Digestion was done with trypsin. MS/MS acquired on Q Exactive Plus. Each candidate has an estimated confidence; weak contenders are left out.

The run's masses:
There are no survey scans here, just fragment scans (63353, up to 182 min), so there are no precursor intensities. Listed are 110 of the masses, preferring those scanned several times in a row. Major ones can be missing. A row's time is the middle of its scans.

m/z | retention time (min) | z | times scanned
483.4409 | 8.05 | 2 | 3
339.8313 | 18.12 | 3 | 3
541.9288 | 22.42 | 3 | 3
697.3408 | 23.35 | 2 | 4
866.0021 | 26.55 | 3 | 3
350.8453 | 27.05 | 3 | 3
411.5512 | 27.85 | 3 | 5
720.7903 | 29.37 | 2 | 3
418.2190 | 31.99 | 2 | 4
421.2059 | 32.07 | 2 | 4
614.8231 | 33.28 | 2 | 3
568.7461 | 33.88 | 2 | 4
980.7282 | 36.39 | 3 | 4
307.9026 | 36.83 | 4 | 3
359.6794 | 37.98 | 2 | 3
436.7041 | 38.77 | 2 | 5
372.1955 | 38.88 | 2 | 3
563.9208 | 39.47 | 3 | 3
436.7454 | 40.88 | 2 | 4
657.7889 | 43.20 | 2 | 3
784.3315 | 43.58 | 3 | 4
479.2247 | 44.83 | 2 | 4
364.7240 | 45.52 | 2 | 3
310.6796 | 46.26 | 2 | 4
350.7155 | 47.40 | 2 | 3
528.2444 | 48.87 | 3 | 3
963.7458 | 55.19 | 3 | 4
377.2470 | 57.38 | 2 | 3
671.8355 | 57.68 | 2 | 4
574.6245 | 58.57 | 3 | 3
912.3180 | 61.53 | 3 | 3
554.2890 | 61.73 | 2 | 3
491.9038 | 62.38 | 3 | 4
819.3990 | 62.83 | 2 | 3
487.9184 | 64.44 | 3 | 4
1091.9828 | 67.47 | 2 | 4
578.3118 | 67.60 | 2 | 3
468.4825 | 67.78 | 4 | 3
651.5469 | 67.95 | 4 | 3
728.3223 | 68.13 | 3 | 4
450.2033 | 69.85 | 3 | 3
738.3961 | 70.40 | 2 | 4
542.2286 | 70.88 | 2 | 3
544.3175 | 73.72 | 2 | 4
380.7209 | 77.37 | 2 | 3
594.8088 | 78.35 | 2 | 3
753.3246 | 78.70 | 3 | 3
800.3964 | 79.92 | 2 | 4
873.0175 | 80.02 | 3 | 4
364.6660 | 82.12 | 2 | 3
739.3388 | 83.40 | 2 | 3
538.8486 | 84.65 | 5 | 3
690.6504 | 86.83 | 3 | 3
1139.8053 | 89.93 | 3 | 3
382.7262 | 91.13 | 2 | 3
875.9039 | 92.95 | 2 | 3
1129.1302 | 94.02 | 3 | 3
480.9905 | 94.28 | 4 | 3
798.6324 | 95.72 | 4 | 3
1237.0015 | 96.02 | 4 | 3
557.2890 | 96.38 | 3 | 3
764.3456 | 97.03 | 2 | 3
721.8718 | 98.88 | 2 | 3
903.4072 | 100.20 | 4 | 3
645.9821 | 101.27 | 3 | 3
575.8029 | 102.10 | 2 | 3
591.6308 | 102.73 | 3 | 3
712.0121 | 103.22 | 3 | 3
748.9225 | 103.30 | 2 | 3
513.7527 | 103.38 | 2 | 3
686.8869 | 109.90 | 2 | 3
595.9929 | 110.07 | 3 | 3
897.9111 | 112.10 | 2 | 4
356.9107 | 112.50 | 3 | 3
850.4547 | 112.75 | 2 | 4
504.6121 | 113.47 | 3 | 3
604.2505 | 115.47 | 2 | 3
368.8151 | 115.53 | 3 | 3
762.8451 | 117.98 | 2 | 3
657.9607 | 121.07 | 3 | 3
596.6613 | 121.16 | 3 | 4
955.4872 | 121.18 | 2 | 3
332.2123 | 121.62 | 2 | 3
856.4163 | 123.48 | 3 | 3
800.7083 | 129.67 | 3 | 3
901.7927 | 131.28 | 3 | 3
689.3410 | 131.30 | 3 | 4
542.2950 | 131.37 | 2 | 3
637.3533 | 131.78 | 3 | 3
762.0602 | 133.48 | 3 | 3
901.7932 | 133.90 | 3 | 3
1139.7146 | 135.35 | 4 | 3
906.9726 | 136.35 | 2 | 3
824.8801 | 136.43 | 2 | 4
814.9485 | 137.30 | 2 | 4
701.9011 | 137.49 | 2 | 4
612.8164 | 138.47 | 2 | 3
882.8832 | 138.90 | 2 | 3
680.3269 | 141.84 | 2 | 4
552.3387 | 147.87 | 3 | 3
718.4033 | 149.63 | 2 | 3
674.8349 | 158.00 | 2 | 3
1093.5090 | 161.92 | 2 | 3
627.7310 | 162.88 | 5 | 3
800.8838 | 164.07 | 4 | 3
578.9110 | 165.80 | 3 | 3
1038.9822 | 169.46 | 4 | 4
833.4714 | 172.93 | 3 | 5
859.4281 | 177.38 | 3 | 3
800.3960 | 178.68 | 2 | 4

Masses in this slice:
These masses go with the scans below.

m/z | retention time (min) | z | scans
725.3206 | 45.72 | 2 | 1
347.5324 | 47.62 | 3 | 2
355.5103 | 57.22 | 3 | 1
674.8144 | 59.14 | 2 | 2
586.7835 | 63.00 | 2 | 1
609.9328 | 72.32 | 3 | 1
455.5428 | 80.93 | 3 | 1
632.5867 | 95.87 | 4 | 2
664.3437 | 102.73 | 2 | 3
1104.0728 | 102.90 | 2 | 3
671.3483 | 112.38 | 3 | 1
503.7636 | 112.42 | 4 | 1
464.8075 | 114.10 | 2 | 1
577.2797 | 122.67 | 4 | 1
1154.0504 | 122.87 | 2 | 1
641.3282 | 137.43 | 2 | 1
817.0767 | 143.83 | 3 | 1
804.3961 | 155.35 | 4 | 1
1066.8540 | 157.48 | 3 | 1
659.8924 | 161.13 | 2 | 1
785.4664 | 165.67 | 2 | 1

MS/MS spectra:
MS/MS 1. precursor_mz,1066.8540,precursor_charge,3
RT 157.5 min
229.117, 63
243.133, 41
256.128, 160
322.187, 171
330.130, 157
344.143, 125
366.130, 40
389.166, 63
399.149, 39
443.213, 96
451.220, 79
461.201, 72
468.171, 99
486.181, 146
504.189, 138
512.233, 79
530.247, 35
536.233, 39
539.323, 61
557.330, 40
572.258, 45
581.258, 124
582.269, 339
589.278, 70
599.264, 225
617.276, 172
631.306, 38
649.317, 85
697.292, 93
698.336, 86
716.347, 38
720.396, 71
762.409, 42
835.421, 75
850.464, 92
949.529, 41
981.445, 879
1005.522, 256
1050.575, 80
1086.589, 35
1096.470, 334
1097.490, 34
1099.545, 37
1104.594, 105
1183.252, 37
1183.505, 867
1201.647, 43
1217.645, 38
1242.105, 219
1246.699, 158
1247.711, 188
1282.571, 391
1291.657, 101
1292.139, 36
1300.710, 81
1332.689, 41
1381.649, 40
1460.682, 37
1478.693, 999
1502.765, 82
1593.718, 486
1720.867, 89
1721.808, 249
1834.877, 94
Candidates, best first:
1) SSVDDLVGIDYSLLKDPVVSN[Deamidated]GNLDMEFR [99%]
Matched peaks:
y2 322.187
y4 582.269
y5 697.292
y8 981.445
y9 1096.470
y10 1183.505
y11 1282.571
y12 1381.649
y13 1478.693
y14 1593.718
y15 1721.808
y16 1834.877
y19 2+ 1099.545
y22 2+ 1242.105
b4 389.166
b5 504.189
b6 617.276
b7 716.347
b16 1720.867
y13-H2O 1460.682
b3-H2O 256.128
b5-H2O 486.181
b6-H2O 599.264
b7-H2O 698.336
a6 589.278
int. DL 229.117
int. VDD 330.130
int. DDL 344.143
int. DYS 366.130
int. VDDL 443.213

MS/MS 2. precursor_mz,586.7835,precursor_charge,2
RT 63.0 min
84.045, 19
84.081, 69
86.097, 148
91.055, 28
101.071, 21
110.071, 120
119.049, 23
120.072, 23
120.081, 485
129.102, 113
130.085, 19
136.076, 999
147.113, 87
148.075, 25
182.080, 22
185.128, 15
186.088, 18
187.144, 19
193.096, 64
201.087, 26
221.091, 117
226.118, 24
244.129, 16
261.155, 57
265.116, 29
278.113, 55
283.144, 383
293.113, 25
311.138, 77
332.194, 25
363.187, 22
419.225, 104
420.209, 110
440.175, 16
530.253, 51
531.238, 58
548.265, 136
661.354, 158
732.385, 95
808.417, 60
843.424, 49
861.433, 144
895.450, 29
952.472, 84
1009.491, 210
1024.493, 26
Candidates, best first:
1) YGGSFLQGSEK [99%]
Matched peaks:
y1 147.113
y3 363.187
y4 420.209
y5 548.265
y6 661.354
y7 808.417
y8 895.450
y9 952.472
y10 1009.491
b2 221.091
b3 278.113
y1-H2O 129.102
y1-NH3 130.085
y5-H2O 530.253
y5-NH3 531.238
a2 193.096
int. QG 186.088
immonium E-H2O 84.045
immonium K-NH3 84.081
immonium L/I 86.097
immonium Q 101.071
immonium F 120.081
immonium Y 136.076

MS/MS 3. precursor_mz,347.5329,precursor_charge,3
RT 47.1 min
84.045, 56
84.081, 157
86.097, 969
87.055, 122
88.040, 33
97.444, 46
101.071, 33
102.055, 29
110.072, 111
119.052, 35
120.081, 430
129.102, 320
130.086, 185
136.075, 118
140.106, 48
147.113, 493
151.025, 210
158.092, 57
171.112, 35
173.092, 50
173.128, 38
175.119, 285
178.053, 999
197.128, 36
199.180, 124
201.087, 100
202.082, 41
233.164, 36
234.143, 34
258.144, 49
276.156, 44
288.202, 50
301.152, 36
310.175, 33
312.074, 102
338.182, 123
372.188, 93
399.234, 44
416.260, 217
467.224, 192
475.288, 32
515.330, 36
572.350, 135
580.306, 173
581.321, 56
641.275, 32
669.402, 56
Candidates, best first:
1) VSNAPGVQIR [99%]
Matched peaks:
y1 175.119
y2 288.202
y3 416.260
y4 515.330
y5 572.350
y6 669.402
b3 301.152
b4 372.188
y1-NH3 158.092
y3-NH3 399.234
immonium Q-NH3 84.045
immonium L/I 86.097
immonium N 87.055
immonium Q 101.071

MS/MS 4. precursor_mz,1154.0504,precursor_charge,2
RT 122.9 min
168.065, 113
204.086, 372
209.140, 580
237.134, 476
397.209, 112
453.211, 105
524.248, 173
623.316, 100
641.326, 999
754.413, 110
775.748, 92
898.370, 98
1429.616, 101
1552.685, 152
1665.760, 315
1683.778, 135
Candidates, best first:
1) HVSEAVC[Carbamidomethyl]DEQHLFLPFSYK as its M+1 isotope [90%]
Matched peaks:
y3 397.209
y5 641.326
y6 754.413
y13 1683.778
b2 237.134
b4 453.211
b5 524.248
b6 623.316
b8 898.370
b13 1552.685
b14 1665.760
a2 209.140

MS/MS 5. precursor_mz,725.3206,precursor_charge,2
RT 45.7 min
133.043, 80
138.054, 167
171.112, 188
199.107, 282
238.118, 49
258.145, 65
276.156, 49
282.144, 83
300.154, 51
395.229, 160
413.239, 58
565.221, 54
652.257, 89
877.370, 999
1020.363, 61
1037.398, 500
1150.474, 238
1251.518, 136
Candidates, best first:
1) TPTLC[Carbamidomethyl]PQSC[Carbamidomethyl]EEK [99%]
Matched peaks:
y2 276.156
y4 565.221
y5 652.257
y7 877.370
y8 1037.398
y9 1150.474
y10 1251.518
b2 199.107
b3 300.154
b4 413.239
y2-H2O 258.145
y8-NH3 1020.363
b3-H2O 282.144
b4-H2O 395.229
a2 171.112
immonium C(cam) 133.043

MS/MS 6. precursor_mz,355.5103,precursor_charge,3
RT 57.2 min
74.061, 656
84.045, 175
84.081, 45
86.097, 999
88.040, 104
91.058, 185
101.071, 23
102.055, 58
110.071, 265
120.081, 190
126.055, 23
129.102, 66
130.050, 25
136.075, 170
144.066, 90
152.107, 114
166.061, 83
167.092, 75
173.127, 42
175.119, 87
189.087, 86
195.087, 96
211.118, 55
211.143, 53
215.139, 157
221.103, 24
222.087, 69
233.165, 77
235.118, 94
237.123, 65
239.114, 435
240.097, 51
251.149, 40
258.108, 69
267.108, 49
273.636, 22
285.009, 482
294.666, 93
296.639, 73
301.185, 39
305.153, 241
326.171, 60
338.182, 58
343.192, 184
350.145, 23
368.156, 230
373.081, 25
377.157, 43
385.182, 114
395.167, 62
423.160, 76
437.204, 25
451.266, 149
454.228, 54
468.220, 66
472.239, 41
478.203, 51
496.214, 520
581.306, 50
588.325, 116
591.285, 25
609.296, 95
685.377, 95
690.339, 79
Candidates, best first:
1) DTYPHLYR [95%]
Matched peaks:
y1 175.119
y2 338.182
y3 451.266
y4 588.325
y4 2+ 294.666
y5 685.377
y5 2+ 343.192
a1 88.040
a2 189.087
immonium T 74.061
immonium L/I 86.097
immonium H 110.071
immonium Y 136.075

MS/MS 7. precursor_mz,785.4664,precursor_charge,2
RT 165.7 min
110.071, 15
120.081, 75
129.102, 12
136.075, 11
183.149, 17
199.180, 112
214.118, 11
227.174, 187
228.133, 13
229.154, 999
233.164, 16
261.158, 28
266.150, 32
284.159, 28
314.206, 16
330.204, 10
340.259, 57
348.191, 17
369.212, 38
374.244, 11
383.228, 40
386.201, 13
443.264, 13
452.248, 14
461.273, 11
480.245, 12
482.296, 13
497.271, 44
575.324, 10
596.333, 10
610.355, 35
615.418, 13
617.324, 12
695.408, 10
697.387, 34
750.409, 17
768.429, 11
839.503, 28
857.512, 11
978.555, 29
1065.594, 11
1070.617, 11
Candidates, best first:
1) LLLFSPSVVNLGTPL [90%]
Matched peaks:
y2 229.154
y3 330.204
b2 227.174
b3 340.259
b8 857.512
b10 1070.617
y4-H2O 369.212
y5-H2O 482.296
y6-H2O 596.333
y7-H2O 695.408
y10-H2O 978.555
y11-H2O 1065.594
b8-H2O 839.503
a2 199.180
int. VN 214.118
int. NL 228.133
int. LF-CO 233.164
int. LF 261.158
int. PSV-H2O 266.150
int. PSV 284.159
int. LFS 348.191
int. LLF 374.244
int. PSVV 383.228
int. NLGT 386.201
int. LLFS 461.273
int. PSVVN 497.271
int. PSVVNL 610.355
immonium F 120.081

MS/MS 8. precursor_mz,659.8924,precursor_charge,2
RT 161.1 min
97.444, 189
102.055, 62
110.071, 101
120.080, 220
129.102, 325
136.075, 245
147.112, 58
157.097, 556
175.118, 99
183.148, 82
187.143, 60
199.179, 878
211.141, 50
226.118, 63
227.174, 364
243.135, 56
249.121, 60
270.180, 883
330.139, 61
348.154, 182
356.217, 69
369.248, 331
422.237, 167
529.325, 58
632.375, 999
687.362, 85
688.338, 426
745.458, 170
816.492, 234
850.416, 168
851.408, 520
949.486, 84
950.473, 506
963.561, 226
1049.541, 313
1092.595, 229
Candidates, best first:
1) LIEFALPLFGAK [99%]
Matched peaks:
y1 147.112
y4 422.237
y6 632.375
y7 745.458
y8 816.492
y9 963.561
y10 1092.595
b2 227.174
b3 356.217
y1-H2O 129.102
a2 199.179
int. EFA 348.154
immonium E 102.055
immonium F 120.080

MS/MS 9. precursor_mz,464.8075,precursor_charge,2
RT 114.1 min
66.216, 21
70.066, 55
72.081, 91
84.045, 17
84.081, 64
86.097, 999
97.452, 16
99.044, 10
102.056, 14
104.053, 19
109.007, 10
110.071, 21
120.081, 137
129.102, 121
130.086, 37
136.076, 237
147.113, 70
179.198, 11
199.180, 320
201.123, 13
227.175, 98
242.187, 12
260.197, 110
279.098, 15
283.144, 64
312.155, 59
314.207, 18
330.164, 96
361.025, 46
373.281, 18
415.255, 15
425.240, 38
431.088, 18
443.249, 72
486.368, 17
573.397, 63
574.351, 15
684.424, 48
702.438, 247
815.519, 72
Candidates, best first:
1) LLESLILK [95%]
Matched peaks:
y1 147.113
y2 260.197
y3 373.281
y4 486.368
y5 573.397
y6 702.438
y7 815.519
b2 227.175
b4 443.249
y1-H2O 129.102
y1-NH3 130.086
y2-H2O 242.187
y6-H2O 684.424
b4-H2O 425.240
a2 199.180
a4 415.255
int. SL 201.123
int. LES-H2O 312.155
int. SLI 314.207
int. LES 330.164
immonium E-H2O 84.045
immonium K-NH3 84.081
immonium L/I 86.097
immonium E 102.056

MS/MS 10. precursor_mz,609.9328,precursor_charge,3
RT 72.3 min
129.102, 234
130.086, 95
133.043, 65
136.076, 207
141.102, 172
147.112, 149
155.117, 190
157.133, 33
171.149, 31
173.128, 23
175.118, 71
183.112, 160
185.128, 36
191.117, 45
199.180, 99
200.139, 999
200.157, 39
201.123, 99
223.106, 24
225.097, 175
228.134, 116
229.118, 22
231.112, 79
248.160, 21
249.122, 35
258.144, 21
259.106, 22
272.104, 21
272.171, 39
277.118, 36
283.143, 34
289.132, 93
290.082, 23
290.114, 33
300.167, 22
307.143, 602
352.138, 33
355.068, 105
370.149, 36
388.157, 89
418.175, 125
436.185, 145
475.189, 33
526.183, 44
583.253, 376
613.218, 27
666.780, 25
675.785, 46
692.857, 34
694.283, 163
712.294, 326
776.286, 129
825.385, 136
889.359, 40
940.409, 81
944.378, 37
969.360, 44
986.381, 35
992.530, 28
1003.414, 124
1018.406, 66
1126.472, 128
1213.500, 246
Candidates, best first:
1) NIYSHSGEDIEFEC[Carbamidomethyl]K [99%]
Matched peaks:
y1 147.112
y2 307.143
y3 436.185
y4 583.253
y5 712.294
y6 825.385
y7 940.409
y9 1126.472
y10 1213.500
y11 2+ 675.785
b2 228.134
b9 1003.414
y1-H2O 129.102
y1-NH3 130.086
y2-H2O 289.132
y2-NH3 290.114
y3-H2O 418.175
y5-H2O 694.283
y11-H2O 2+ 666.780
b9-NH3 986.381
a2 200.139
int. DI-CO 201.123
int. SH 225.097
int. DI 229.118
int. EF-CO 249.122
int. EF-H2O 259.106
int. EF 277.118
int. EC[Carbamidomethyl] 290.082
int. YSHS 475.189
immonium C(cam) 133.043
immonium Y 136.076

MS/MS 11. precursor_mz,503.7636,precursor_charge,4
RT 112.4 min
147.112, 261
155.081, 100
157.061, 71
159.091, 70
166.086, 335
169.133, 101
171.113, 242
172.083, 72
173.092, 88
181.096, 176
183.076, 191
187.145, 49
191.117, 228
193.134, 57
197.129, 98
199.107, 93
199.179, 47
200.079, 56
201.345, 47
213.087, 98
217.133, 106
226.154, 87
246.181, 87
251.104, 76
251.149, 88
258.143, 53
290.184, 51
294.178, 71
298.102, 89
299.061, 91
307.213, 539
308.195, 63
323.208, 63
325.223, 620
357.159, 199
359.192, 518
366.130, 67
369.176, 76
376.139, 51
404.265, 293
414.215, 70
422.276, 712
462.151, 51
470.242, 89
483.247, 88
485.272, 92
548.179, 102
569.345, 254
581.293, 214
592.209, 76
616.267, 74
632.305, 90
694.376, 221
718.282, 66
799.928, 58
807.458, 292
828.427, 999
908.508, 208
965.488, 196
Candidates, best first:
1) KPVPFSDYIHPVC[Carbamidomethyl]LPDK [99%]
Matched peaks:
y1 147.112
y3 359.192
y5 632.305
y7 828.427
y8 965.488
y8 2+ 483.247
b2 226.154
b3 325.223
b4 422.276
b5 569.345
b3-H2O 307.213
b3-NH3 308.195
b4-H2O 404.265
int. PV-CO 169.133
int. PV 197.129
int. PD 213.087
int. IH 251.149
int. PVC[Carbamidomethyl] 357.159
int. SDY 366.130
int. YIH 414.215
int. PVC[Carbamidomethyl]L 470.242

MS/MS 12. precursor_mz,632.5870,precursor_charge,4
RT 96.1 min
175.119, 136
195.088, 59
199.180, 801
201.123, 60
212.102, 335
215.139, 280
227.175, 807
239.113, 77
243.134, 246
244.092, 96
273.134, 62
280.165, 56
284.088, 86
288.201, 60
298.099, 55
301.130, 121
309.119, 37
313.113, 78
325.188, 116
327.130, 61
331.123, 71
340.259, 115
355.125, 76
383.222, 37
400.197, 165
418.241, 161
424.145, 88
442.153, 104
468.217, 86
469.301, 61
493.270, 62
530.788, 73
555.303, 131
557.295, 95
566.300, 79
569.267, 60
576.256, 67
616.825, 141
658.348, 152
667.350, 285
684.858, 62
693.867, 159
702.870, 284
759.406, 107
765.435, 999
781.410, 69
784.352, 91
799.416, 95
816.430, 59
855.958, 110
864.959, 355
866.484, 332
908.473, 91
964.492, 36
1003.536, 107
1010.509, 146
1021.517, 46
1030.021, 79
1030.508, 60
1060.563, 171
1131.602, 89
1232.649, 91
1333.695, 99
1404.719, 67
Candidates, best first:
1) LLLEN[Deamidated]GASPNLATTAGHTPLHTAAR [95%]
Matched peaks:
y1 175.119
y4 418.241
y5 555.303
y7 765.435
y7 2+ 383.222
y8 866.484
y9 1003.536
y10 1060.563
y10 2+ 530.788
y11 1131.602
y11 2+ 566.300
y12 1232.649
y12 2+ 616.825
y13 1333.695
y13 2+ 667.350
y14 1404.719
y14 2+ 702.870
y15 2+ 759.406
y16 2+ 816.430
y17 2+ 864.959
y18 2+ 908.473
y21 2+ 1030.021
b2 227.175
b3 340.259
b4 469.301
b8 799.416
b10 1010.509
y9-H2O 2+ 493.270
y11-H2O 2+ 557.295
y13-H2O 2+ 658.348
y14-H2O 2+ 693.867
y17-H2O 2+ 855.958
y21-NH3 2+ 1021.517
b8-H2O 781.410
a2 199.180
int. GH 195.088
int. PN 212.102
int. LE-CO 215.139
int. HT 239.113
int. LE 243.134
int. N[Deamidated]GA 244.092
int. PNL 325.188
int. N[Deamidated]GAS 331.123

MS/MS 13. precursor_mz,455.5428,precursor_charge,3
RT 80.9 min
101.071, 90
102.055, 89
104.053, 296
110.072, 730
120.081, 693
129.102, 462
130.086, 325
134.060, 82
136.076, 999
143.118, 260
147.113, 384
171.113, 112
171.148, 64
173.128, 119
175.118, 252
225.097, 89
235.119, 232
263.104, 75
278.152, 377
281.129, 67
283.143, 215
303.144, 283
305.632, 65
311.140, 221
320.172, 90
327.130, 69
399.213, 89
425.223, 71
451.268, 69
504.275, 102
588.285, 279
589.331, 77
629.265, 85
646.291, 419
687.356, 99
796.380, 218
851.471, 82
Candidates, best first:
1) YRPNDMYFMK [99%]
Matched peaks:
y1 147.113
y2 278.152
y3 425.223
y4 588.285
b2 320.172
b5 646.291
y1-H2O 129.102
y1-NH3 130.086
b2-NH3 303.144
b3-H2O 399.213
b5-NH3 629.265
int. YF-CO 283.143
int. YF 311.140
int. PND 327.130
immonium M 104.053
immonium F 120.081
immonium Y 136.076

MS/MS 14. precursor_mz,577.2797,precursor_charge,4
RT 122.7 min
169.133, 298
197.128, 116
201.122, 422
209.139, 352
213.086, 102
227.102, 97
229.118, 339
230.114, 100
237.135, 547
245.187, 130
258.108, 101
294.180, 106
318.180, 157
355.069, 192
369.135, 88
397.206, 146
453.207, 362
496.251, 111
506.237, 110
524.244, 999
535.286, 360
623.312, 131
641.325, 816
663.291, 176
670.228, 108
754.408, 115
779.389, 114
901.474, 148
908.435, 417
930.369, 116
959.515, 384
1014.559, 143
Candidates, best first:
1) HVSEAVC[Carbamidomethyl]DEQHLFLPFSYK [99%]
Matched peaks:
y3 397.206
y5 641.325
y6 754.408
y7 901.474
y8 1014.559
b2 237.135
b4 453.207
b5 524.244
b6 623.312
b5-H2O 506.237
a2 209.139
a5 496.251
int. EQ-CO 230.114
int. EQ 258.108

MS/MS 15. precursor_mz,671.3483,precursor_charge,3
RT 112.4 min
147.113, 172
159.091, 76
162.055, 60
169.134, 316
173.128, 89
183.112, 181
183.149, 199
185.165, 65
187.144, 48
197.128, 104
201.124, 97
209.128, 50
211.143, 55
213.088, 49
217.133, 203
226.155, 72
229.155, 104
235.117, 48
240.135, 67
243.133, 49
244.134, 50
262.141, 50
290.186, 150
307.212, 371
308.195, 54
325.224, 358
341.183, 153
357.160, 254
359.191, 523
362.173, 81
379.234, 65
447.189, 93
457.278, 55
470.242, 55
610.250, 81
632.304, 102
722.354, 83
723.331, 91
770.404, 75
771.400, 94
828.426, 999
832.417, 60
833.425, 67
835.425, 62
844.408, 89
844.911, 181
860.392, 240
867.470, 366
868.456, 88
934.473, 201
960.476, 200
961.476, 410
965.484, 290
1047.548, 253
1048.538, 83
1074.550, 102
The same neutral mass as scan 11, in a different charge state and at about the same time. The peaks in common include that scan's b2, b3, y1, y3, y5, y7 and y8.
Candidates, best first:
1) KPVPFSDYIHPVC[Carbamidomethyl]LPDK [99%]
Matched peaks:
y1 147.113
y2 262.141
y3 359.191
y5 632.304
y7 828.426
y8 965.484
y12 2+ 722.354
y14 2+ 844.408
b2 226.155
b3 325.224
b7 771.400
b8 934.473
b9 1047.548
y3-H2O 341.183
b2-NH3 209.128
b3-H2O 307.212
b3-NH3 308.195
int. PV-CO 169.134
int. LP-CO 183.149
int. PV 197.128
int. LP 211.143
int. PD 213.088
int. HP 235.117
int. PVC[Carbamidomethyl] 357.160
int. PFSD 447.189
int. PVC[Carbamidomethyl]L 470.242
int. PFSDY 610.250
int. PFSDYI 723.331

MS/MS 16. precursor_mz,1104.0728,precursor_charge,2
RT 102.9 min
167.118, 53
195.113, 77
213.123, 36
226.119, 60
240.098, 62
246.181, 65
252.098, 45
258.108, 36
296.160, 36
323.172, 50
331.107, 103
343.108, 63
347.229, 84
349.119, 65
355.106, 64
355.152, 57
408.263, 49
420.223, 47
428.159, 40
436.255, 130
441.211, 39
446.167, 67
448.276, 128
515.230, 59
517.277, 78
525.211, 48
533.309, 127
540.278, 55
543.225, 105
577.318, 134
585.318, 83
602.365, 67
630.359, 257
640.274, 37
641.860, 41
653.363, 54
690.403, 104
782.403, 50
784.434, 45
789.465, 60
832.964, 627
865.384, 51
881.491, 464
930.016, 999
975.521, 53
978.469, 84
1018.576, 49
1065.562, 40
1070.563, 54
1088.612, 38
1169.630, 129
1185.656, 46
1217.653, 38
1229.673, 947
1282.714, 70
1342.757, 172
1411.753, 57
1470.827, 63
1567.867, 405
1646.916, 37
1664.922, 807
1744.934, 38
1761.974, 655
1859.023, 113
Candidates, best first:
1) TSC[Carbamidomethyl]PPPPQIPNTQVIETTVK [99%]
Matched peaks:
y2 246.181
y3 347.229
y4 448.276
y5 577.318
y6 690.403
y7 789.465
y9 1018.576
y11 1229.673
y12 1342.757
y13 1470.827
y14 1567.867
y14 2+ 784.434
y15 1664.922
y15 2+ 832.964
y16 1761.974
y16 2+ 881.491
y17 1859.023
y17 2+ 930.016
b3 349.119
b4 446.167
b5 543.225
b6 640.274
b8 865.384
b9 978.469
y15-H2O 1646.916
y16-NH3 1744.934
b3-H2O 331.107
b4-H2O 428.159
b5-H2O 525.211
a5 515.230
int. PP-CO 167.118
int. PP 195.113
int. PQ 226.119
int. PPQ 323.172
int. PPPQ 420.223
int. PPQI 436.255
int. PNTQ 441.211
int. PPPPQ 517.277
int. PPPQI 533.309
int. PNTQV 540.278
int. PPPPQI 630.359
int. PNTQVI 653.363

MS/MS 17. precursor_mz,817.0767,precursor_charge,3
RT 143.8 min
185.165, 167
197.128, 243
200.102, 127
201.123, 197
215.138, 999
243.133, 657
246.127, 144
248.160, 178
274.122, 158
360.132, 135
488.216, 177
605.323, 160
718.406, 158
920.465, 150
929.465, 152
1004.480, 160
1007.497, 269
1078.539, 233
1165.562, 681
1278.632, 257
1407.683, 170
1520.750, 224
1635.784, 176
Candidates, best first:
1) EIAQC[Carbamidomethyl]LVDIELSASSDIKNDTK [99%]
Matched peaks:
y2 248.160
y5 605.323
y6 718.406
y8 920.465
y9 1007.497
y10 1078.539
y11 1165.562
y12 1278.632
y13 1407.683
y15 1635.784
y18 2+ 1004.480
b2 243.133
a2 215.138
int. AQ 200.102
int. LS 201.123
int. C[Carbamidomethyl]L-CO 246.127
int. C[Carbamidomethyl]L 274.122
int. AQC[Carbamidomethyl] 360.132
int. C[Carbamidomethyl]LVD 488.216

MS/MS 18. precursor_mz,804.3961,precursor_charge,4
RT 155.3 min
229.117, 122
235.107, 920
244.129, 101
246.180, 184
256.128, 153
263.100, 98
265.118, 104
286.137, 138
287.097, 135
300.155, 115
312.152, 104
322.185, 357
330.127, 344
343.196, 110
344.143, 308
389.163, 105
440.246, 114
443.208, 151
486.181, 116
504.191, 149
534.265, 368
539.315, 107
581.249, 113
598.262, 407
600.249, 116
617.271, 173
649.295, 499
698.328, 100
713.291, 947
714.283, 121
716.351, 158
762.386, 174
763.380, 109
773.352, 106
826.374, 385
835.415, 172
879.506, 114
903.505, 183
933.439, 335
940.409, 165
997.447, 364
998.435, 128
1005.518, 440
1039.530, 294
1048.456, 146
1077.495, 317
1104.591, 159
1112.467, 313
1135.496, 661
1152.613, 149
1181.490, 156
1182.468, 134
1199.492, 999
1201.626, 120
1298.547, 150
Against scan 1, this peptide measures about 16.02 Da heavier. The peaks in common include that scan's b4, b5, b6, b7 and y2. Shifted by that mass: that scan's y5 to 713.291, y8 to 997.447, y9 to 1112.467.
Candidates, best first:
1) SSVDDLVGIDYSLLKDPVVSN[Deamidated]GNLDM[Oxidation]EFR [90%]
Matched peaks:
y2 322.185
y4 598.262
y5 713.291
y6 826.374
y7 940.409
y8 997.447
y9 1112.467
y10 1199.492
y10 2+ 600.249
y11 1298.547
b4 389.163
b5 504.191
b6 617.271
b7 716.351
b8 773.352
y4-CH4SO 534.265
y4-NH3 581.249
y8-CH4SO 933.439
y10-CH4SO 1135.496
y10-H2O 1181.490
y10-NH3 1182.468
b3-H2O 256.128
b5-H2O 486.181
b7-H2O 698.328
int. DL 229.117
int. KD 244.129
int. GID 286.137
int. N[Deamidated]GN 287.097
int. DPV 312.152
int. VDD 330.127
int. DDL 344.143
int. KDPV 440.246
int. VDDL 443.208

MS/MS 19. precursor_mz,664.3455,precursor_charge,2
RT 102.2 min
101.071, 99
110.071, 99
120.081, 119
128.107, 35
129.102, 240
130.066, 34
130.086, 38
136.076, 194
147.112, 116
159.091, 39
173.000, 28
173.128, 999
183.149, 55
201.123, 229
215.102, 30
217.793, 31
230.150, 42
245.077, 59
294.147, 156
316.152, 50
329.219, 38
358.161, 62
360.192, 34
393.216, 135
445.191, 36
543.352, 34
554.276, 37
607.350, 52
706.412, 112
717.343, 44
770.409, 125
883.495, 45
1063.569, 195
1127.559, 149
Candidates, best first:
1) TVDELYTIVM[Oxidation]K [99%]
Matched peaks:
y1 147.112
y2 294.147
y3 393.216
y5 607.350
y6 770.409
y7 883.495
y9 1127.559
b2 201.123
b3 316.152
b4 445.191
y1-H2O 129.102
y1-NH3 130.086
y2-CH4SO 230.150
y3-CH4SO 329.219
y5-CH4SO 543.352
y6-CH4SO 706.412
y9-CH4SO 1063.569
a2 173.128
int. VD 215.102
int. DE 245.077
int. DEL 358.161
int. IVM[Oxidation] 360.192
immonium Y 136.076

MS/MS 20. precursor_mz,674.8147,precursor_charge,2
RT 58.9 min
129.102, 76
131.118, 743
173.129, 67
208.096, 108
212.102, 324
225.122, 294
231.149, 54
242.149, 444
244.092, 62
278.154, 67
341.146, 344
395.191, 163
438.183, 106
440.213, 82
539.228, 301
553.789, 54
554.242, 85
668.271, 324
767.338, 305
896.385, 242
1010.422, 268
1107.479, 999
Candidates, best first:
1) LQPNEVETC[Carbamidomethyl]MK [99%]
Matched peaks:
y2 278.154
y3 438.183
y4 539.228
y5 668.271
y6 767.338
y7 896.385
y8 1010.422
y9 1107.479
y9 2+ 554.242
b2 242.149
y1-H2O 129.102
b2-NH3 225.122
int. PN 212.102
int. NE 244.092
int. PNE 341.146
int. PNEV 440.213

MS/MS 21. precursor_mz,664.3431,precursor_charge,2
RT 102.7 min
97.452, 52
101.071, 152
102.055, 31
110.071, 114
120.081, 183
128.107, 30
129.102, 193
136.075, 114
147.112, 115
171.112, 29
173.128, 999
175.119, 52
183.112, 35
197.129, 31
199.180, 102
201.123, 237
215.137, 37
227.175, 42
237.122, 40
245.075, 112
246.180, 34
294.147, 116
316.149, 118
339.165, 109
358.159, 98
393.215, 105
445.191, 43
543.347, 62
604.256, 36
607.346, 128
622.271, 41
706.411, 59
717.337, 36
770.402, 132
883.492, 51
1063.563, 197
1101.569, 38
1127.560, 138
Same precursor as scan 19. The peaks in common include that scan's b4, y1, y2, y3, y5, y6, y7 and y9.
Candidates, best first:
1) TVDELYTIVM[Oxidation]K [99%]
Matched peaks:
y1 147.112
y2 294.147
y3 393.215
y5 607.346
y6 770.402
y7 883.492
y9 1127.560
b2 201.123
b3 316.149
b4 445.191
y1-H2O 129.102
y5-CH4SO 543.347
y6-CH4SO 706.411
y9-CH4SO 1063.563
b2-H2O 183.112
a2 173.128
int. TI-H2O 197.129
int. TI 215.137
int. DE 245.075
int. DEL 358.159
immonium E 102.055
immonium Y 136.075

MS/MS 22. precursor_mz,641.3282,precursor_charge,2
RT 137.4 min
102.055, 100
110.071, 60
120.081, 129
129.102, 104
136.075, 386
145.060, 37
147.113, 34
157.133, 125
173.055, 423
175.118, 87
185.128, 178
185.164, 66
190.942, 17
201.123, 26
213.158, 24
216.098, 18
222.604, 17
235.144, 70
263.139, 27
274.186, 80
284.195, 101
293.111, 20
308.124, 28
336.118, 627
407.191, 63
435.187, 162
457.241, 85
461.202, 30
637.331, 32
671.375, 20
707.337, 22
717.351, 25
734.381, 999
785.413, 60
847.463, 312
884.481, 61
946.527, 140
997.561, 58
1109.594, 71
Candidates, best first:
1) [Carbamyl]-EYVLPSFEVR [90%]
Matched peaks:
y1 175.118
y2 274.186
y5 637.331
y6 734.381
y7 847.463
y8 946.527
y9 1109.594
b1 173.055
b2 336.118
b3 435.187
y6-NH3 717.351
a1 145.060
a2 308.124
a3 407.191
int. VL-CO 185.164
int. VL 213.158
int. YV-CO 235.144
int. YV 263.139
int. PSFE 461.202
immonium E 102.055
immonium F 120.081
immonium Y 136.075

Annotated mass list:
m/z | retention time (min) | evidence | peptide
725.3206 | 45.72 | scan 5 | TPTLC[Carbamidomethyl]PQSC[Carbamidomethyl]EEK
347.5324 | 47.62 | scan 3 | VSNAPGVQIR
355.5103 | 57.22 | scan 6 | DTYPHLYR
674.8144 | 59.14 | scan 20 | LQPNEVETC[Carbamidomethyl]MK
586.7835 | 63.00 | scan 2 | YGGSFLQGSEK
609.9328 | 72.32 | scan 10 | NIYSHSGEDIEFEC[Carbamidomethyl]K
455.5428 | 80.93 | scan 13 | YRPNDMYFMK
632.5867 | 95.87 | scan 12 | LLLEN[Deamidated]GASPNLATTAGHTPLHTAAR
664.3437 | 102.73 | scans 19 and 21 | TVDELYTIVM[Oxidation]K
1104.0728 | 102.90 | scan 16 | TSC[Carbamidomethyl]PPPPQIPNTQVIETTVK
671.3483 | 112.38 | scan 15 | KPVPFSDYIHPVC[Carbamidomethyl]LPDK
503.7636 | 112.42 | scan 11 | KPVPFSDYIHPVC[Carbamidomethyl]LPDK
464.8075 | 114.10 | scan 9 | LLESLILK
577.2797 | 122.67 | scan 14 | HVSEAVC[Carbamidomethyl]DEQHLFLPFSYK
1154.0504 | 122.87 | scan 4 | HVSEAVC[Carbamidomethyl]DEQHLFLPFSYK as its M+1 isotope
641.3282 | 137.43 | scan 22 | [Carbamyl]-EYVLPSFEVR
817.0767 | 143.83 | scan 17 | EIAQC[Carbamidomethyl]LVDIELSASSDIKNDTK
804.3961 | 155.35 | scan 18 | SSVDDLVGIDYSLLKDPVVSN[Deamidated]GNLDM[Oxidation]EFR
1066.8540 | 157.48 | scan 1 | SSVDDLVGIDYSLLKDPVVSN[Deamidated]GNLDMEFR
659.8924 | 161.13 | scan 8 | LIEFALPLFGAK
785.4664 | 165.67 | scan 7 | LLLFSPSVVNLGTPL